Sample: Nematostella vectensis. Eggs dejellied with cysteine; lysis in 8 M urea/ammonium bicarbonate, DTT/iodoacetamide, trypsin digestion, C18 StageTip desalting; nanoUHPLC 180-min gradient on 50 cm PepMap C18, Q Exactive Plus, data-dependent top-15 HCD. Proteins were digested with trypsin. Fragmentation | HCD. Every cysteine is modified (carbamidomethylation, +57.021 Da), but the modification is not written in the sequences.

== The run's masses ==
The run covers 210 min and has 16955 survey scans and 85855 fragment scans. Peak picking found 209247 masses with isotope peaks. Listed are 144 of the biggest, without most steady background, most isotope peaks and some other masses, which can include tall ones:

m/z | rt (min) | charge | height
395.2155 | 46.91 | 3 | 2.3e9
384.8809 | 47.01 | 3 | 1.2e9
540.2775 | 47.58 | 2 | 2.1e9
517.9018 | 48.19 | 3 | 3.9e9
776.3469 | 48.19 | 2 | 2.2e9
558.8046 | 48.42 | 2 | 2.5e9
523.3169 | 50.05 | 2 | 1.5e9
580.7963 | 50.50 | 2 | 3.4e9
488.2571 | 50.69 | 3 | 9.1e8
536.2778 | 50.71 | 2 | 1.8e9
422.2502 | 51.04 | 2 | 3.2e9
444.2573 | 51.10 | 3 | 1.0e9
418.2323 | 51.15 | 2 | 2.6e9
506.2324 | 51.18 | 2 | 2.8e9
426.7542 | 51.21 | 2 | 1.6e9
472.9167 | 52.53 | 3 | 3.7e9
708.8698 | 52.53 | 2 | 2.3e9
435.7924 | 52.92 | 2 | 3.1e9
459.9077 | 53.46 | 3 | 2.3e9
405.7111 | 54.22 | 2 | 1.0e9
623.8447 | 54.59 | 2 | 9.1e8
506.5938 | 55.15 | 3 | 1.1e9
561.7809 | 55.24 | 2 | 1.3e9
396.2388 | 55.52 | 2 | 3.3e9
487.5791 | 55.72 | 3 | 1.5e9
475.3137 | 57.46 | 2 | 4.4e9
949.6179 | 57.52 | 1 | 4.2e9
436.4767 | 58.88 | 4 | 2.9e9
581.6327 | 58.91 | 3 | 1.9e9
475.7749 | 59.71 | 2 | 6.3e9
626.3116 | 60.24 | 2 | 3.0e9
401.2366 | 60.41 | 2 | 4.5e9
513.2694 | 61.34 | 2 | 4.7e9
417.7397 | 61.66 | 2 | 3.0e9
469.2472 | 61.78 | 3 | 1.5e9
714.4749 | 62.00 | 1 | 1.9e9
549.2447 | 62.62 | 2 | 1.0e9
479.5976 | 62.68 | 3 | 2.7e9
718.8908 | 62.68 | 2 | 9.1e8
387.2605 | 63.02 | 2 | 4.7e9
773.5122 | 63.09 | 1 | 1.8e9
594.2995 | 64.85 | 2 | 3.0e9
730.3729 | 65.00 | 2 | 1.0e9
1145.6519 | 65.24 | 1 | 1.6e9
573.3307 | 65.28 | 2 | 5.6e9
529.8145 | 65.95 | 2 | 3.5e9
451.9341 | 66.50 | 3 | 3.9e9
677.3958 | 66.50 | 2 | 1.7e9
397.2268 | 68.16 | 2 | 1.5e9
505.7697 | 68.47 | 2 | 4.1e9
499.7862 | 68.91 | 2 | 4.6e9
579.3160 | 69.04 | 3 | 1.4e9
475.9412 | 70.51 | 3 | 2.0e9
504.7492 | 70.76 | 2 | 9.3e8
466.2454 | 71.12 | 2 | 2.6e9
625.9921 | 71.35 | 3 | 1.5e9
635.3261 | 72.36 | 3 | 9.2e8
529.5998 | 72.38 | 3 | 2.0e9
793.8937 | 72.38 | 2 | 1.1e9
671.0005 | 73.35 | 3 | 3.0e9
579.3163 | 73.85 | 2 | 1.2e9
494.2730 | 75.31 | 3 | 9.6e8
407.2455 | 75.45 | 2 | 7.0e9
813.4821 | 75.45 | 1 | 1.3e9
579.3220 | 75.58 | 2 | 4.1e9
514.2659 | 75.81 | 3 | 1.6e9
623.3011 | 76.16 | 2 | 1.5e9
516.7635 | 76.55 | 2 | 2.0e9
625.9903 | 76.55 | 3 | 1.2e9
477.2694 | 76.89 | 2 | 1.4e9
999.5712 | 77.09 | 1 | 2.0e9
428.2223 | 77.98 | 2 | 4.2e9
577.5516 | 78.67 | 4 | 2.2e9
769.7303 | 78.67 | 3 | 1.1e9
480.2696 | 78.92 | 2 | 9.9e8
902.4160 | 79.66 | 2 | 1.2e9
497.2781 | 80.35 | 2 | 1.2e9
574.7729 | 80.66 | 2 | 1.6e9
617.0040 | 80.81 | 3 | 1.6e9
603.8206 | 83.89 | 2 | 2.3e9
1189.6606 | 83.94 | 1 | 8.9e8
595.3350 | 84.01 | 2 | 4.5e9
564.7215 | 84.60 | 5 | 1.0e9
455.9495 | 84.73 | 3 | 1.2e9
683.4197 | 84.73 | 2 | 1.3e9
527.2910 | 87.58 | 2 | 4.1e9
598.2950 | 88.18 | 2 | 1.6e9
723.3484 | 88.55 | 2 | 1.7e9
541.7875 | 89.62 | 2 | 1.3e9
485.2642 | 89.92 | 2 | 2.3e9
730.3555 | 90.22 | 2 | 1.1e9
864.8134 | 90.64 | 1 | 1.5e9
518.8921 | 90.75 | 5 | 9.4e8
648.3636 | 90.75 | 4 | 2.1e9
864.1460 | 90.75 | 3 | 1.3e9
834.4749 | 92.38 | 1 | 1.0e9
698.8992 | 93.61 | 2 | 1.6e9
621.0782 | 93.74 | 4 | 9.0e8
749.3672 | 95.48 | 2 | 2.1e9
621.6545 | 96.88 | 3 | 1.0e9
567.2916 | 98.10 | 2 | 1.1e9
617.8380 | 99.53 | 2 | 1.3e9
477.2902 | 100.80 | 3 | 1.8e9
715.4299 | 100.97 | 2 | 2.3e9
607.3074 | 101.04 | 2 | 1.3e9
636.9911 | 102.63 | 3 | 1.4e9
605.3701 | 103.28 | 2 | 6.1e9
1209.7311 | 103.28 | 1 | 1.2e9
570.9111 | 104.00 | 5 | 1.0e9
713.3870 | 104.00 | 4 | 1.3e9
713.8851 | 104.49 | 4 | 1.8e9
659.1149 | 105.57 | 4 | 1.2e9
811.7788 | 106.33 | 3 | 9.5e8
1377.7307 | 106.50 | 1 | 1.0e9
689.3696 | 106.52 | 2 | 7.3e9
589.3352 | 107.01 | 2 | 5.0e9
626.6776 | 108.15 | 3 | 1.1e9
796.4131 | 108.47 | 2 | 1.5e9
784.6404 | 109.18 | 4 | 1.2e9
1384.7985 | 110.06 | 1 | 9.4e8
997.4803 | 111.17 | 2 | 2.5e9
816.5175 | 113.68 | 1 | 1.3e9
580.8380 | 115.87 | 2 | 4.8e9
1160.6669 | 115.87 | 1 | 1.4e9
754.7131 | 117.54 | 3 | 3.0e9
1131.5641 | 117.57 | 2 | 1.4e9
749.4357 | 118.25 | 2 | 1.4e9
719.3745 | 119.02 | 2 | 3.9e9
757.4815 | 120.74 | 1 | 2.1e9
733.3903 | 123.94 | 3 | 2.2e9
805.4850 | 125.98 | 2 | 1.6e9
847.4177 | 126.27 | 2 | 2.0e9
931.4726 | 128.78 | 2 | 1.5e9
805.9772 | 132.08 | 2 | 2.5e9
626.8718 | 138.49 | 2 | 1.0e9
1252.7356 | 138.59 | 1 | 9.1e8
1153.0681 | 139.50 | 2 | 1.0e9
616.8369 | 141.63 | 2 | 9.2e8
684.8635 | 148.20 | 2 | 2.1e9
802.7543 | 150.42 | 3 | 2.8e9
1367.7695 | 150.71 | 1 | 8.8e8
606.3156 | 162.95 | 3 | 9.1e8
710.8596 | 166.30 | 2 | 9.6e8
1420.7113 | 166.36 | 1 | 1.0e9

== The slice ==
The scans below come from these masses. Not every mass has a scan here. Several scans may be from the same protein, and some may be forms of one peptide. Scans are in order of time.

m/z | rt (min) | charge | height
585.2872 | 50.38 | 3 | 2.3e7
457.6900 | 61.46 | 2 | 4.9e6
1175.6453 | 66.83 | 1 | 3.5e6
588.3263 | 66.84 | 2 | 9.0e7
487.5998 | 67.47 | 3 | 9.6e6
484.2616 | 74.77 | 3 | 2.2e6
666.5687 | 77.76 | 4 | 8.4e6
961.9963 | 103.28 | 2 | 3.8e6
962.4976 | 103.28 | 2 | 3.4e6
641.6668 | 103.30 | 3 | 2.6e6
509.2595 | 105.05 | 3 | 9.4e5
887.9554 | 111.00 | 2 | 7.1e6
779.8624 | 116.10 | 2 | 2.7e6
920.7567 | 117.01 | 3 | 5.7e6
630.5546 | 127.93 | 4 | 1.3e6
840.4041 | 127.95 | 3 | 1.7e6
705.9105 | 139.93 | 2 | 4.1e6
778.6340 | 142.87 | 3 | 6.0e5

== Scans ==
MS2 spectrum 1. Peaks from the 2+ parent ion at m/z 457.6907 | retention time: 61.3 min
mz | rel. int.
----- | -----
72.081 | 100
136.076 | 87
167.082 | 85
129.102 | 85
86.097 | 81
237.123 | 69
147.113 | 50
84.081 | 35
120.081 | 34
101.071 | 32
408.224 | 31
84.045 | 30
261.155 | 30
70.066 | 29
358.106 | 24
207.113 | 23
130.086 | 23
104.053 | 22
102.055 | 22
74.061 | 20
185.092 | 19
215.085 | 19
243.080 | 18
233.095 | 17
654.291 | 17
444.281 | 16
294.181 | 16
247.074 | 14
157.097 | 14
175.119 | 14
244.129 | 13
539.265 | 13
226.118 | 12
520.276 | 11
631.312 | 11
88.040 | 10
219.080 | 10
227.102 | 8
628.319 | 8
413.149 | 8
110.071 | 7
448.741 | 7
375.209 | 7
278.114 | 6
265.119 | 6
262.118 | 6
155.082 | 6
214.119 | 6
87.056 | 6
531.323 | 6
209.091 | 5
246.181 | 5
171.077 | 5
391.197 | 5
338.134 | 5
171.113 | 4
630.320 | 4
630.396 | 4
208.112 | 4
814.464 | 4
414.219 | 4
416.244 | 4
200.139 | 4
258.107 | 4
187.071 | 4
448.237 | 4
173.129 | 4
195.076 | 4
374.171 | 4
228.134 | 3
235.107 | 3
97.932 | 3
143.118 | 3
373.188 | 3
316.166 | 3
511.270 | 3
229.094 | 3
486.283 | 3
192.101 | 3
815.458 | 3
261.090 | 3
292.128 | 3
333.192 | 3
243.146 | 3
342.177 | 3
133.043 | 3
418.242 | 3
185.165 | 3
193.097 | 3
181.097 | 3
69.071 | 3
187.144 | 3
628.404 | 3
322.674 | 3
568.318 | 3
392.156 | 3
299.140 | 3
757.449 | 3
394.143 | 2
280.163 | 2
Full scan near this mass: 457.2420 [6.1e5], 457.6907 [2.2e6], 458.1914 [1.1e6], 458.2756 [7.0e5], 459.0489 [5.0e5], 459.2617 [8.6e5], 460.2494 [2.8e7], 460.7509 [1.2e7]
Fragment matches: -
What it could be: unidentified

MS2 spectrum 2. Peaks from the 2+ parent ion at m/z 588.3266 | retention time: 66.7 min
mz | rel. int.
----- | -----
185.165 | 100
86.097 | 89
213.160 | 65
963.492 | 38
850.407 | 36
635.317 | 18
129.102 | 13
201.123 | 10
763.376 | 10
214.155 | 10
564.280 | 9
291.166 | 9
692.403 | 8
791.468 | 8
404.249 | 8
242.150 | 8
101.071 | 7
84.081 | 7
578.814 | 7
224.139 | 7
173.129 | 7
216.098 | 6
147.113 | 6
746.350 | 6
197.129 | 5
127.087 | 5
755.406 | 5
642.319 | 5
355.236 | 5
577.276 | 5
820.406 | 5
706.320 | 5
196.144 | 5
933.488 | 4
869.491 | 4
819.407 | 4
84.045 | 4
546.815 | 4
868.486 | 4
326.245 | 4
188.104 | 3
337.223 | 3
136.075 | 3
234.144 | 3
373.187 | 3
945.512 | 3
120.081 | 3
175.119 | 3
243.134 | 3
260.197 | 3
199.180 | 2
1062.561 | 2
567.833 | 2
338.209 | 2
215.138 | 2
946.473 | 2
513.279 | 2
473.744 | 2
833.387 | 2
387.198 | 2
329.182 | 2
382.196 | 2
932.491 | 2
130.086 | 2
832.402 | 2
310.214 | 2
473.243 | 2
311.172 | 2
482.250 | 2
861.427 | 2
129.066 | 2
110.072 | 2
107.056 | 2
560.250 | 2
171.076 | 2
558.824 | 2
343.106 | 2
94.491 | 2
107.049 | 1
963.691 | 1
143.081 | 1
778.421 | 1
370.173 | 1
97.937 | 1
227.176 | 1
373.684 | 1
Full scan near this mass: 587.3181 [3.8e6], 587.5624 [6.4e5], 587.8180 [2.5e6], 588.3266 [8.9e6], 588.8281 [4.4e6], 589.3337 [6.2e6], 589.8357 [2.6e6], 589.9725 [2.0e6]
Fragment matches: y1 (147.113), y2 (234.144), y3 (291.166), y4 (404.249), y5 (564.280), y6 (635.317), y7 (763.376), y7++ (382.196), y8 (850.407), y9 (963.492), y9++ (482.250), y10 (1062.561), b2 (213.160), b3 (326.245), y1-H2O (129.102), y1-NH3 (130.086), y7-NH3 (746.350), y7-H2O++ (373.187), y8-H2O (832.402), y8-NH3 (833.387), y9-NH3 (946.473), y9-H2O++ (473.243), a2 (185.165), internal-LS-CO (173.129), internal-SQ-CO (188.104), internal-LS (201.123), internal-SQ (216.098), internal-LSQ-H2O (311.172), internal-LSQ (329.182), imm. Q-NH3 (84.045), imm. K-NH3 (84.081), imm. L/I (86.097), imm. Q (101.071)
What it could be:
  LVLSQACLGSK, very strong, 99%
Source protein: Nucleophosmin (NEMVEDRAFT_v1g241784, A7RZK8)

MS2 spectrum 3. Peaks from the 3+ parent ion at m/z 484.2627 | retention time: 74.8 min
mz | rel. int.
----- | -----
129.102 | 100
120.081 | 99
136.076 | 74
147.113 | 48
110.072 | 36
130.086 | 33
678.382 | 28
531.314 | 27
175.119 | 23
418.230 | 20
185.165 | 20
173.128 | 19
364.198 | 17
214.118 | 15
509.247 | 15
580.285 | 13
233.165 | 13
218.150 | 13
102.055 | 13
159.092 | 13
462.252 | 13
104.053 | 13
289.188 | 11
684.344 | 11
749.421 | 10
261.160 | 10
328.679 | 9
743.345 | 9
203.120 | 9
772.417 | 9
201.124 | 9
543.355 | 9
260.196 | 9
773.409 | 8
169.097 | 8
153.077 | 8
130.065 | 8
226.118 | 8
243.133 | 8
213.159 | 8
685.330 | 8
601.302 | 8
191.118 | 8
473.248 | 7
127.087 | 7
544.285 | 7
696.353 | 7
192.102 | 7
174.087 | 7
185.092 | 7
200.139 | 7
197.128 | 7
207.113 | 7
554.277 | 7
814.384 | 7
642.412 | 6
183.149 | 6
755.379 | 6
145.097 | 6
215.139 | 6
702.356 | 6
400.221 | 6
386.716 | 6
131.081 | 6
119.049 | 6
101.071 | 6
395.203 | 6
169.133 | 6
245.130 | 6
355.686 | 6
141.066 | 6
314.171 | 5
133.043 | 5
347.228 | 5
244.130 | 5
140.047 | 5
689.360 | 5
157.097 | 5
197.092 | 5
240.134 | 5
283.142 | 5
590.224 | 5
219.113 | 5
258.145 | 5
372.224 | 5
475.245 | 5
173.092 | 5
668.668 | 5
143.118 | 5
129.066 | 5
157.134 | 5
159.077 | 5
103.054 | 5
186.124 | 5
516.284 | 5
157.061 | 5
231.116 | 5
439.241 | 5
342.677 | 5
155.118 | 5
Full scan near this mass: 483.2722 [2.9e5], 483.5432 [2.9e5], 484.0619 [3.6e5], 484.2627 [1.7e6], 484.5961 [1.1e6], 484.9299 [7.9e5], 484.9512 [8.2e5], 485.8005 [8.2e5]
Fragment matches: y1 (147.113), y2 (218.150), y3 (289.188), y3++ (145.097), y4 (418.230), y5 (531.314), y6 (678.382), y7 (749.421), b4 (473.248), b5 (544.285), b6 (601.302), b7 (702.356), y1-H2O (129.102), y1-NH3 (130.086), y2-H2O (200.139), y2-NH3 (201.124), y4-H2O (400.221), y11-H2O++ (516.284), b7-H2O (684.344), b7-NH3 (685.330), b7-H2O++ (342.677), b8-H2O (755.379), internal-LEA (314.171), imm. E (102.055), imm. F (120.081), imm. W (159.092)
What it could be:
  KWSAAGTAFLEAAK, very strong, 99%
Source protein: Alpha-soluble NSF attachment protein (NEMVEDRAFT_v1g174745, A7SV93)

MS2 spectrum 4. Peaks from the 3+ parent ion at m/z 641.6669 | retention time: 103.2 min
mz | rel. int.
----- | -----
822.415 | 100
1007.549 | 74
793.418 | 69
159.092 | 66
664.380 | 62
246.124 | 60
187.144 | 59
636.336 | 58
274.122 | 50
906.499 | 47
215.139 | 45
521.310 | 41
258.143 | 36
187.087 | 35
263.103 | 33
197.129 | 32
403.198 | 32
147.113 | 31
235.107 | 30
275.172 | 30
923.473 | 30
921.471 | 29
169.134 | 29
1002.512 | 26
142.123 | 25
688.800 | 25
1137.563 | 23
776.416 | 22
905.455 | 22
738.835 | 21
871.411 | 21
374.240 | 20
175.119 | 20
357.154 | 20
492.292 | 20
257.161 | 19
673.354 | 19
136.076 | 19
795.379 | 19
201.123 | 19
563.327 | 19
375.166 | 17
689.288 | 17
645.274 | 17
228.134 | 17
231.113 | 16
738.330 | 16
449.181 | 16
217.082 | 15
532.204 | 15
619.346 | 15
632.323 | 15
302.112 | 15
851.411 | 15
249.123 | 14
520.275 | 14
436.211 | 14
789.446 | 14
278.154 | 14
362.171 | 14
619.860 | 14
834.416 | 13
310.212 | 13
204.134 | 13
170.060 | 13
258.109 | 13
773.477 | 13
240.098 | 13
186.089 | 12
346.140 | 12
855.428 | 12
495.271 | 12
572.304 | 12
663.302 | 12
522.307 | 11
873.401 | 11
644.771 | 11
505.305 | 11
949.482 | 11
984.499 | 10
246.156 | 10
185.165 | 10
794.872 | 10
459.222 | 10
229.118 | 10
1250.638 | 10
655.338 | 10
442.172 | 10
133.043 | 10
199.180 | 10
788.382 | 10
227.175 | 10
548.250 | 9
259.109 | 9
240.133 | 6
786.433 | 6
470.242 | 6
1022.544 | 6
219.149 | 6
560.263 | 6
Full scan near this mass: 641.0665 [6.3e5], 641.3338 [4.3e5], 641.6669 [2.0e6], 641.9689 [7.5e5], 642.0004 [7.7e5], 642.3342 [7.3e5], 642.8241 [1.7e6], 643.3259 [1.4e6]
Fragment matches: y1 (147.113), y2 (275.172), y3 (374.240), y4 (521.310), y5 (636.336), y6 (822.415), y9 (1137.563), y10 (1250.638), y15++ (905.455), b2 (215.139), b5 (572.304), b6 (673.354), b7 (786.433), b9 (1002.512), y2-H2O (257.161), y2-NH3 (258.143), y6-NH3++ (403.198), b2-H2O (197.129), b6-H2O (655.338), b9-H2O (984.499), a2 (187.144), internal-DFV (362.171), internal-WDF (449.181), internal-TNDK (459.222), internal-VWDF (548.250), imm. W (159.092)
What it could be:
  ITNDKTISEVWDFVQK, very strong, 99%
Source protein: Nucleophosmin (NEMVEDRAFT_v1g241784, A7RZK8)

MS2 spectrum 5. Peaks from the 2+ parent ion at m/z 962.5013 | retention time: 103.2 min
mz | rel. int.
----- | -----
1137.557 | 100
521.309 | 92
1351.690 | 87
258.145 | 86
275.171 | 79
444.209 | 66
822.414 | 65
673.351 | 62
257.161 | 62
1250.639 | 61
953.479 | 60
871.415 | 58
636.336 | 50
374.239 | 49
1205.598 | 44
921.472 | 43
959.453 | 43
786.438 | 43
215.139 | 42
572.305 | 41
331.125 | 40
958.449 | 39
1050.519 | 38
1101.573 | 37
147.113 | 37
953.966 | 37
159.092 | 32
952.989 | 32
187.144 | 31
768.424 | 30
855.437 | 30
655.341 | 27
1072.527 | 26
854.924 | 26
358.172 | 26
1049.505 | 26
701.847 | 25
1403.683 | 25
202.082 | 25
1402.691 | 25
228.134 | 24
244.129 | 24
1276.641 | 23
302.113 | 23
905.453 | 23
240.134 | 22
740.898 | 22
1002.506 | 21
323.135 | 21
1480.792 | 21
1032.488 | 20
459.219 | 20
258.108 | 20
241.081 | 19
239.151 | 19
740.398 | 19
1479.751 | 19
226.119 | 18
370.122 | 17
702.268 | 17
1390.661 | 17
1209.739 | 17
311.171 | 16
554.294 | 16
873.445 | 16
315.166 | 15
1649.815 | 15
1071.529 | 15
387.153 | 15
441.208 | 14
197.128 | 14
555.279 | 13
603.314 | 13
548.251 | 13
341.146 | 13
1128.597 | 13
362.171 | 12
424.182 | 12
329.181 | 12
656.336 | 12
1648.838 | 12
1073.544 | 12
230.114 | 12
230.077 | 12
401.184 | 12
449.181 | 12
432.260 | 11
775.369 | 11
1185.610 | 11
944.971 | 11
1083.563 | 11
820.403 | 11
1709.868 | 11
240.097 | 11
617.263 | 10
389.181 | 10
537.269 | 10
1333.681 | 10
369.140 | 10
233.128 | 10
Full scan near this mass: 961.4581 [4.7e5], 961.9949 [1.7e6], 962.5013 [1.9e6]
Fragment matches: y1 (147.113), y2 (275.171), y3 (374.239), y4 (521.309), y5 (636.336), y6 (822.414), y7 (921.472), y8 (1050.519), y9 (1137.557), y10 (1250.639), y11 (1351.690), y12++ (740.398), y14++ (854.924), y15++ (905.453), b2 (215.139), b3 (329.181), b4 (444.209), b5 (572.305), b6 (673.351), b7 (786.438), b9 (1002.506), b10 (1101.573), b12 (1402.691), b12++ (701.847), b14 (1648.838), y2-H2O (257.161), y2-NH3 (258.145), y11-H2O (1333.681), b2-H2O (197.128), b3-H2O (311.171), b5-H2O (554.294), b5-NH3 (555.279), b6-H2O (655.341), b7-H2O (768.424), b10-H2O (1083.563), a2 (187.144), prec-H2O++ (952.989), prec-NH3++ (953.479), internal-ND-CO (202.082), internal-VQ (228.134), internal-ND (230.077), internal-DK (244.129), internal-WD (302.113), internal-TND (331.125), internal-NDK (358.172), internal-DFV (362.171), internal-VWD (401.184), internal-WDF (449.181), internal-TNDK (459.219), internal-VWDF (548.251), imm. W (159.092), y12++ iso1 (740.898), b12 iso1 (1403.683)
What it could be:
  ITNDKTISEVWDFVQK with an M+1 precursor, very strong, 99%
Source protein: Nucleophosmin (NEMVEDRAFT_v1g241784, A7RZK8)

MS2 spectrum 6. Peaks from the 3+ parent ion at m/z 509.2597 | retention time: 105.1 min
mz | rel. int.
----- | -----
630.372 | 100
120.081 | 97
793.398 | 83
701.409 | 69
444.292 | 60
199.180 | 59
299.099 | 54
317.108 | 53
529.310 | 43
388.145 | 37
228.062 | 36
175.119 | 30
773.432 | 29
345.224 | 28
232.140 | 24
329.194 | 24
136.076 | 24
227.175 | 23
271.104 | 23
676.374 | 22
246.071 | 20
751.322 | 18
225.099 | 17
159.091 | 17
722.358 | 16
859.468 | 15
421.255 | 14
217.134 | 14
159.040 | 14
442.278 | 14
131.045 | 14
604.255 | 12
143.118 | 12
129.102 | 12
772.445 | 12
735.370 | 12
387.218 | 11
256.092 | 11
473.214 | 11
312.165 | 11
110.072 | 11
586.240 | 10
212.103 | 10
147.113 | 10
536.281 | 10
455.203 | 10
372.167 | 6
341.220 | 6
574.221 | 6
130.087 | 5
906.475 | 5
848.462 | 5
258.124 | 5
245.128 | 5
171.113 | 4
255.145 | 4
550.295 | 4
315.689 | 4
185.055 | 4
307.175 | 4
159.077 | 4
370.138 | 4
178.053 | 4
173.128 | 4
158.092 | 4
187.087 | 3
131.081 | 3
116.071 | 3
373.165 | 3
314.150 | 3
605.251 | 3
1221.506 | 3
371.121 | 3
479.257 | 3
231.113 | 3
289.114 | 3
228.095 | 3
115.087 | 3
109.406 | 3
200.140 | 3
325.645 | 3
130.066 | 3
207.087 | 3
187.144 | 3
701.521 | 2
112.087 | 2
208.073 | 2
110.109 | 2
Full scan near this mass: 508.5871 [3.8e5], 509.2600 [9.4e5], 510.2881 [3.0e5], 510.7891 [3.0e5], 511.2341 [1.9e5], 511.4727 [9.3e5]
Fragment matches: y1 (175.119), y3 (329.194), y4 (442.278), y5 (529.310), y6 (676.374), y7 (773.432), y7++ (387.218), b2 (225.099), b3 (372.167), b4 (473.214), b5 (604.255), b6 (751.322), y1-NH3 (158.092), y2-NH3 (255.145), y3-NH3 (312.165), b2-H2O (207.087), b4-H2O (455.203), b5-H2O (586.240), imm. H (110.072), imm. R-NH3 (112.087), imm. F (120.081)
What it could be:
  SHFTMFPFSLGPR with an M+2 precursor, strong, 90%
Source protein: Uncharacterized protein (NEMVEDRAFT_v1g124567, A7SNA0)

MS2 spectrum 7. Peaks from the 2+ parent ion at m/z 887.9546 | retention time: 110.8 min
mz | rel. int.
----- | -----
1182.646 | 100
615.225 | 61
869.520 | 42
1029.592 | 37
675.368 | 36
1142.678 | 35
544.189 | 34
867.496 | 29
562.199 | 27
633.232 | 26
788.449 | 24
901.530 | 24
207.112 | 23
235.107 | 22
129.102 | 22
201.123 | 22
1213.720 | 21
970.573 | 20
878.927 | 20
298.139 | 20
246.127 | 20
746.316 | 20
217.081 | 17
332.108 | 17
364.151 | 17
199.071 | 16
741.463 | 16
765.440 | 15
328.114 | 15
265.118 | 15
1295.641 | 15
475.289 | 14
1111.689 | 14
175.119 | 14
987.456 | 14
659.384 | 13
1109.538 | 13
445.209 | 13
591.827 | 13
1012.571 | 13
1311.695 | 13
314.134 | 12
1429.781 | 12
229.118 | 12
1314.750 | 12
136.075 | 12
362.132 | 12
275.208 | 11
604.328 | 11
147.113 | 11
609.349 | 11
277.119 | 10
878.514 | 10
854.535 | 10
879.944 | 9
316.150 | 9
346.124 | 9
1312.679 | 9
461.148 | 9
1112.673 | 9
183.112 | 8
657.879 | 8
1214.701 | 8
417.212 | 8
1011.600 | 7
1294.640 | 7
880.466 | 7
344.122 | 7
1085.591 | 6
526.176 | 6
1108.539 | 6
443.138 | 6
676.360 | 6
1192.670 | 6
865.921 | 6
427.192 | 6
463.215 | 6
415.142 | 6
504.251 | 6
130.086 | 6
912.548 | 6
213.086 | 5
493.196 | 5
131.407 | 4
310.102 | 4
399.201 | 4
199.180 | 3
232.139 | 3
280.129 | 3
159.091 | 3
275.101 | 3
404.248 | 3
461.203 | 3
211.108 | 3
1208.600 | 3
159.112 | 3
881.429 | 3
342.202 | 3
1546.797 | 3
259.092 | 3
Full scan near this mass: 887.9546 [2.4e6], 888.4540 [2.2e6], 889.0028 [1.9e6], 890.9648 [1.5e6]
Fragment matches: y1 (147.113), y2 (275.208), y3 (404.248), y4 (475.289), y5 (604.328), y6 (675.368), y7 (788.449), y8 (901.530), y9 (1029.592), y10 (1142.678), y11 (1213.720), y12 (1314.750), y12++ (657.879), y13 (1429.781), b2 (217.081), b3 (346.124), b4 (461.148), b5 (562.199), b6 (633.232), b7 (746.316), b9 (987.456), y1-H2O (129.102), y1-NH3 (130.086), y9-H2O (1011.600), y9-NH3 (1012.571), b2-H2O (199.071), b3-H2O (328.114), b4-H2O (443.138), b5-H2O (544.189), b6-H2O (615.225), internal-SED (332.108)
What it could be:
  [+42.0106]-SSEDTAIQLIAEAEKK, very strong, 99%
Source protein: Alpha-soluble NSF attachment protein (NEMVEDRAFT_v1g174745, A7SV93)

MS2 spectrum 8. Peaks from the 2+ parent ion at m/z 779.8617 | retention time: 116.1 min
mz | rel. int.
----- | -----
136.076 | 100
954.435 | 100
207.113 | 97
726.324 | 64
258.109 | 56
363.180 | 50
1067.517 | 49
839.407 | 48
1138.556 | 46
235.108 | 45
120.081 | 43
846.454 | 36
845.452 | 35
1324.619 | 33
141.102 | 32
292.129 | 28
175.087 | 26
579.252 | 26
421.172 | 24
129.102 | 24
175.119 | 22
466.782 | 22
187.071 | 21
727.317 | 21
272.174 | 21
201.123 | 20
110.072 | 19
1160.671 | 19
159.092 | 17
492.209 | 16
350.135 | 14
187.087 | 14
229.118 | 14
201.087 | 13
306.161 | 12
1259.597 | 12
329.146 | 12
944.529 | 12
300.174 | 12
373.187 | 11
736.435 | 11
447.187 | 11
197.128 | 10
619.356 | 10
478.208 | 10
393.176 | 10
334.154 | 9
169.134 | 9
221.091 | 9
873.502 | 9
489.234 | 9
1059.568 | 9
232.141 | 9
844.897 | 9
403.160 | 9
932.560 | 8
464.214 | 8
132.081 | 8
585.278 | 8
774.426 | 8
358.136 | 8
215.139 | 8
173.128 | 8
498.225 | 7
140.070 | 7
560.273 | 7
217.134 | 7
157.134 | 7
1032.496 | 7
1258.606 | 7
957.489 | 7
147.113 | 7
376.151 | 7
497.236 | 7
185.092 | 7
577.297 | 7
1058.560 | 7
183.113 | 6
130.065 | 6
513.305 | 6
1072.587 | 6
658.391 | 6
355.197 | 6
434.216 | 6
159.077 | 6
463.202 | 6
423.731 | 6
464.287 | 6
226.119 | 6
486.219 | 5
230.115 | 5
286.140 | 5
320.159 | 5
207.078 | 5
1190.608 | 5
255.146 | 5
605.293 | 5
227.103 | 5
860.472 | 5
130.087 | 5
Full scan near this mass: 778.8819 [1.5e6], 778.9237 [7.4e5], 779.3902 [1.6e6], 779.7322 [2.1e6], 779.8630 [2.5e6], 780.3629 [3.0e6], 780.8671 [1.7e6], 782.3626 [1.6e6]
Fragment matches: y1 (175.119), y2 (232.141), y3 (363.180), y4 (478.208), y5 (579.252), y6 (726.324), y7 (839.407), y8 (954.435), y9 (1067.517), y10 (1138.556), y12 (1324.619), b2 (235.108), b3 (292.129), b4 (421.172), b5 (492.209), b6 (605.293), b4-H2O (403.160), a2 (207.113), a4 (393.176), a5 (464.214), a6 (577.297), internal-GE-CO (159.077), internal-GE (187.071), internal-EA (201.087), internal-ID-CO (201.123), internal-YG (221.091), internal-ID (229.118), internal-GEA (258.109), internal-YGE (350.135), imm. F (120.081), imm. Y (136.076)
What it could be:
  AYGEAIDIFTDMGR, very strong, 99%
Source protein: Alpha-soluble NSF attachment protein (NEMVEDRAFT_v1g174745, A7SV93)

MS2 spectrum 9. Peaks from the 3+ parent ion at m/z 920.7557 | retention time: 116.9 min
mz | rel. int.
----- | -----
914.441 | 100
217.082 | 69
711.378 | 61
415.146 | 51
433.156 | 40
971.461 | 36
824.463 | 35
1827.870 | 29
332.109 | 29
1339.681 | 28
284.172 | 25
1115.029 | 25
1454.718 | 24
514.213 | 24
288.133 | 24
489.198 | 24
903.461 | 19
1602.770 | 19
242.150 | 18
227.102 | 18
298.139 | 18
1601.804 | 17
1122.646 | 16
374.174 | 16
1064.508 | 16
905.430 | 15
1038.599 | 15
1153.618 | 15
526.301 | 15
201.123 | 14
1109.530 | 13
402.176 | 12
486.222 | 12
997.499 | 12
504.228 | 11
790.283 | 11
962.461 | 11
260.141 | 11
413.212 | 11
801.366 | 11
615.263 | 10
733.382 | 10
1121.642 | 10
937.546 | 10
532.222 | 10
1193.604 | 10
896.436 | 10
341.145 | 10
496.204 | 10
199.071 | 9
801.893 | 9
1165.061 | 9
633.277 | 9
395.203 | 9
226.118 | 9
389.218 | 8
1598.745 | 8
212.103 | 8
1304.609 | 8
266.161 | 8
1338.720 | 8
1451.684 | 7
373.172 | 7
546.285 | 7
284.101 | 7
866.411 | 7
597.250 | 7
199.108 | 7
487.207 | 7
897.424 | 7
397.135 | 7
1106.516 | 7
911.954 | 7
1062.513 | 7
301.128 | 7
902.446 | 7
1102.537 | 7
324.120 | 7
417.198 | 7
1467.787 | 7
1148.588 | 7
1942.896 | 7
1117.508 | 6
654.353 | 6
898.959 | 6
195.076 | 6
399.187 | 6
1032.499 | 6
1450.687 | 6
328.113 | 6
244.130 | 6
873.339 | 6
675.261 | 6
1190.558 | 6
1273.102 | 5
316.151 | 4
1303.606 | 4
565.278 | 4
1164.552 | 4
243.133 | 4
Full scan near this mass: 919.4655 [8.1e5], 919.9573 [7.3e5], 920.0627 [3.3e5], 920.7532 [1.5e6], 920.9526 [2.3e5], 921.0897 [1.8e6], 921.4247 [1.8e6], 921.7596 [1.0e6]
Fragment matches: y2 (284.172), y3 (413.212), y4 (526.301), y5 (654.353), y6 (711.378), y7 (824.463), y8 (937.546), y9 (1038.599), y10 (1153.618), y12 (1339.681), y13 (1454.718), y14 (1601.804), y16 (1827.870), y16++ (914.441), y17++ (971.461), y18++ (1064.508), y19++ (1115.029), y20++ (1164.552), b2 (217.082), b3 (332.109), b4 (433.156), b5 (532.222), b6 (633.277), y2-H2O (266.161), y3-H2O (395.203), y16-H2O++ (905.430), y17-H2O++ (962.461), y19-NH3++ (1106.516), b2-H2O (199.071), b4-H2O (415.146), b5-H2O (514.213), b6-H2O (615.263), a5 (504.228), internal-PE-CO (199.108), internal-TV (201.123), internal-NP (212.103), internal-PE (227.102), internal-QI (242.150), internal-IE (243.133), internal-TW-CO (260.141), internal-TW (288.133), internal-DTV-H2O (298.139), internal-WN (301.128), internal-DTV (316.151), internal-NPE (341.145), internal-TWN (402.176), internal-DTVT (417.198), internal-PEFD (489.198), internal-PEFDGE (675.261), y20++ iso1 (1165.061)
What it could be:
  SEDTVTWNPEFDGEDTLLGQIEHK, very strong, 99%
Source protein: Nucleophosmin (NEMVEDRAFT_v1g241784, A7RZK8)

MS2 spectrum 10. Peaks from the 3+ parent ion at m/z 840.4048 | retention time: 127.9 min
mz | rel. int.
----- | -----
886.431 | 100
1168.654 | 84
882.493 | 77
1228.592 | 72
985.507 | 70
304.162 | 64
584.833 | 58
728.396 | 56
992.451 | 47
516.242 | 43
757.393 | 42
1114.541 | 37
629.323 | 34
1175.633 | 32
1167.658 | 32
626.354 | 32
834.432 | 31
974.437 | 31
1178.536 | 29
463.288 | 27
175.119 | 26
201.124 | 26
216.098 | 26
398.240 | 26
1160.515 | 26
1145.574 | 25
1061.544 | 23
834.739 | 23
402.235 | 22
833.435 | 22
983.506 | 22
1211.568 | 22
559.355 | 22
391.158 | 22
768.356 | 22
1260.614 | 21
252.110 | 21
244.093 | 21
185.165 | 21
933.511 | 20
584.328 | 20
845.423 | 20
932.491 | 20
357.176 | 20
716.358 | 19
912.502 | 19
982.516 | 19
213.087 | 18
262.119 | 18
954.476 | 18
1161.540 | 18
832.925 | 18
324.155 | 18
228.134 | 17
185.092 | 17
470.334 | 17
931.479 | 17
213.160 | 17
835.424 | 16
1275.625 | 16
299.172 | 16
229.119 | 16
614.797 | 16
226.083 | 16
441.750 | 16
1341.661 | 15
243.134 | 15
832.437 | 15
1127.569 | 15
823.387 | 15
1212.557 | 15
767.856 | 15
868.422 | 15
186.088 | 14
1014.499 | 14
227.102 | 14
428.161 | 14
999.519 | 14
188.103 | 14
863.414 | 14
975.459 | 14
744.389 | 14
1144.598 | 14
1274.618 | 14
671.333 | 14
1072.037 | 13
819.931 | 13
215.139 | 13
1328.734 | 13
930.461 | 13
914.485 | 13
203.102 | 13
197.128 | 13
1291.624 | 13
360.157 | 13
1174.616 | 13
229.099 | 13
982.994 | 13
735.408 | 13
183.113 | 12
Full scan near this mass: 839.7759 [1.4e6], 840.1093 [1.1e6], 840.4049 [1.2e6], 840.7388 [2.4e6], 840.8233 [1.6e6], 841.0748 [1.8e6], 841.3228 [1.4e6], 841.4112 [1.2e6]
Fragment matches: y4 (463.288), y5 (626.354), y6 (757.393), y7 (886.431), y8 (985.507), y9 (1114.541), y10 (1228.592), y10++ (614.797), y11 (1341.661), y11++ (671.333), b7 (863.414), b8 (992.451), b9 (1178.536), b10 (1291.624), b12++ (767.856), y7-H2O (868.422), y10-NH3 (1211.568), b2-H2O (213.087), b3-H2O (360.157), b6-H2O (716.358), b8-H2O (974.437), b9-H2O (1160.515), a2 (203.102), a7 (835.424), prec-NH3+++ (834.739), internal-LNE (357.176), b12++ iso1 (768.356)
What it could be:
  ETFDKLEEWLNEVEMYSTKK, very strong, 99%
Source protein: small monomeric GTPase (NEMVEDRAFT_v1g184492, A7S1E6)

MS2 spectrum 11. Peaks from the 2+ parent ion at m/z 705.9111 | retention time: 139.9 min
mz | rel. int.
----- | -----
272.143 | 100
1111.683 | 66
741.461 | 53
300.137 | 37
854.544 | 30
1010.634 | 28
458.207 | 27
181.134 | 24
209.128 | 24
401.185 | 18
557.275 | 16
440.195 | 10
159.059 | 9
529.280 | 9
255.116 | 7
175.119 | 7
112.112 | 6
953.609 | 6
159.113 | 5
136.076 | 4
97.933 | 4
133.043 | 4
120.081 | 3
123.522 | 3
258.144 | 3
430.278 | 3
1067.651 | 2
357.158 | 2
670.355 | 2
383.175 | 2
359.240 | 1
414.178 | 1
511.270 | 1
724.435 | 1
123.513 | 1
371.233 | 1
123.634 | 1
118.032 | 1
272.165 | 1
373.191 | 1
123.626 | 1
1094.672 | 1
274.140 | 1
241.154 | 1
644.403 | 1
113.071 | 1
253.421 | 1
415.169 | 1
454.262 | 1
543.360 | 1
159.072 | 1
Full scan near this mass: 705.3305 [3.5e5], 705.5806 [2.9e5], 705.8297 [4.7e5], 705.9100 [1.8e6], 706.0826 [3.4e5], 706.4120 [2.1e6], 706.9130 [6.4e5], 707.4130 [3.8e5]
Fragment matches: -
What it could be: not identified

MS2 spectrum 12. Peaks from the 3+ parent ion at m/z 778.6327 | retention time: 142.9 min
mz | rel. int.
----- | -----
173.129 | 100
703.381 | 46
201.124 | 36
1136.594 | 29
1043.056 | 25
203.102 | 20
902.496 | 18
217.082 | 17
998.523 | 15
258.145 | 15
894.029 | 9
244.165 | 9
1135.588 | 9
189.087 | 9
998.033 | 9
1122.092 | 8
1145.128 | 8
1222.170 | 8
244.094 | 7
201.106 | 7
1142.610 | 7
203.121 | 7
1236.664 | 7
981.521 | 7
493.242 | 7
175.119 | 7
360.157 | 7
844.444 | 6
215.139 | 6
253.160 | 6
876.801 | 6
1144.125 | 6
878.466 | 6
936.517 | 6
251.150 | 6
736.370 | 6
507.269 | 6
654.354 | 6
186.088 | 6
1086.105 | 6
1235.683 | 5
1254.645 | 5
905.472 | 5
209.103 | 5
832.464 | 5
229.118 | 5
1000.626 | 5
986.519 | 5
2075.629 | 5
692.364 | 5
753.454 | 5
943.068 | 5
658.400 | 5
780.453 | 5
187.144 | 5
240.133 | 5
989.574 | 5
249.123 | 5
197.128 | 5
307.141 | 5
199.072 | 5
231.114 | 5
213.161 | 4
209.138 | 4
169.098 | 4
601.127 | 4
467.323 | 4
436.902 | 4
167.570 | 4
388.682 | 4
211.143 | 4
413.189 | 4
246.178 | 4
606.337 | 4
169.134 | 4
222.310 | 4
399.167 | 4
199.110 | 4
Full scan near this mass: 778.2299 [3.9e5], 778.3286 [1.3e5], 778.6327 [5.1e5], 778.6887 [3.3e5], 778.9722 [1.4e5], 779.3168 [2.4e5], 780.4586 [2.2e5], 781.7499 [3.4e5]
Fragment matches: -
What it could be: no confident match

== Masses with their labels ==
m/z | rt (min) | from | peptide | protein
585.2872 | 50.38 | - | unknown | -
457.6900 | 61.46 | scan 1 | unknown | -
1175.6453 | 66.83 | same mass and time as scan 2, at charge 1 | LVLSQACLGSK | Nucleophosmin (A7RZK8)
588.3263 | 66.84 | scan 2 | LVLSQACLGSK | Nucleophosmin (A7RZK8)
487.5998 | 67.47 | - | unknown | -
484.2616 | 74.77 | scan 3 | KWSAAGTAFLEAAK | Alpha-soluble NSF attachment protein (A7SV93)
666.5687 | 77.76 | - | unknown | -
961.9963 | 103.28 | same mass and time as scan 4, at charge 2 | ITNDKTISEVWDFVQK | Nucleophosmin (A7RZK8)
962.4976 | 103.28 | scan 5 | ITNDKTISEVWDFVQK with an M+1 precursor | Nucleophosmin (A7RZK8)
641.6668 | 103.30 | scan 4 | ITNDKTISEVWDFVQK | Nucleophosmin (A7RZK8)
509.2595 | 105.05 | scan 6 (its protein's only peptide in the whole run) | SHFTMFPFSLGPR with an M+2 precursor | Uncharacterized protein (A7SNA0) (rests on one peptide)
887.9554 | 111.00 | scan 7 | [+42.0106]-SSEDTAIQLIAEAEKK | Alpha-soluble NSF attachment protein (A7SV93)
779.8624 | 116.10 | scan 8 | AYGEAIDIFTDMGR | Alpha-soluble NSF attachment protein (A7SV93)
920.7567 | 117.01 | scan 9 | SEDTVTWNPEFDGEDTLLGQIEHK | Nucleophosmin (A7RZK8)
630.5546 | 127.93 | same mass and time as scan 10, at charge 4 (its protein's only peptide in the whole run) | ETFDKLEEWLNEVEMYSTKK | small monomeric GTPase (A7S1E6) (rests on one peptide)
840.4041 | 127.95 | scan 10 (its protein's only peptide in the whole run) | ETFDKLEEWLNEVEMYSTKK | small monomeric GTPase (A7S1E6) (rests on one peptide)
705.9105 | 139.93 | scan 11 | unknown | -
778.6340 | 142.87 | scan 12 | unknown | -

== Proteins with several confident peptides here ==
- Scans 2, 4, 5 and 9: 3 peptides of Nucleophosmin (NEMVEDRAFT_v1g241784, A7RZK8). These scans cover residues 17-51 and 344-359 of its 362 residues.
- Scans 3, 7 and 8: 3 peptides of Alpha-soluble NSF attachment protein (NEMVEDRAFT_v1g174745, A7SV93). These scans cover residues 2-17, 54-67 and 101-114 of its 291 residues.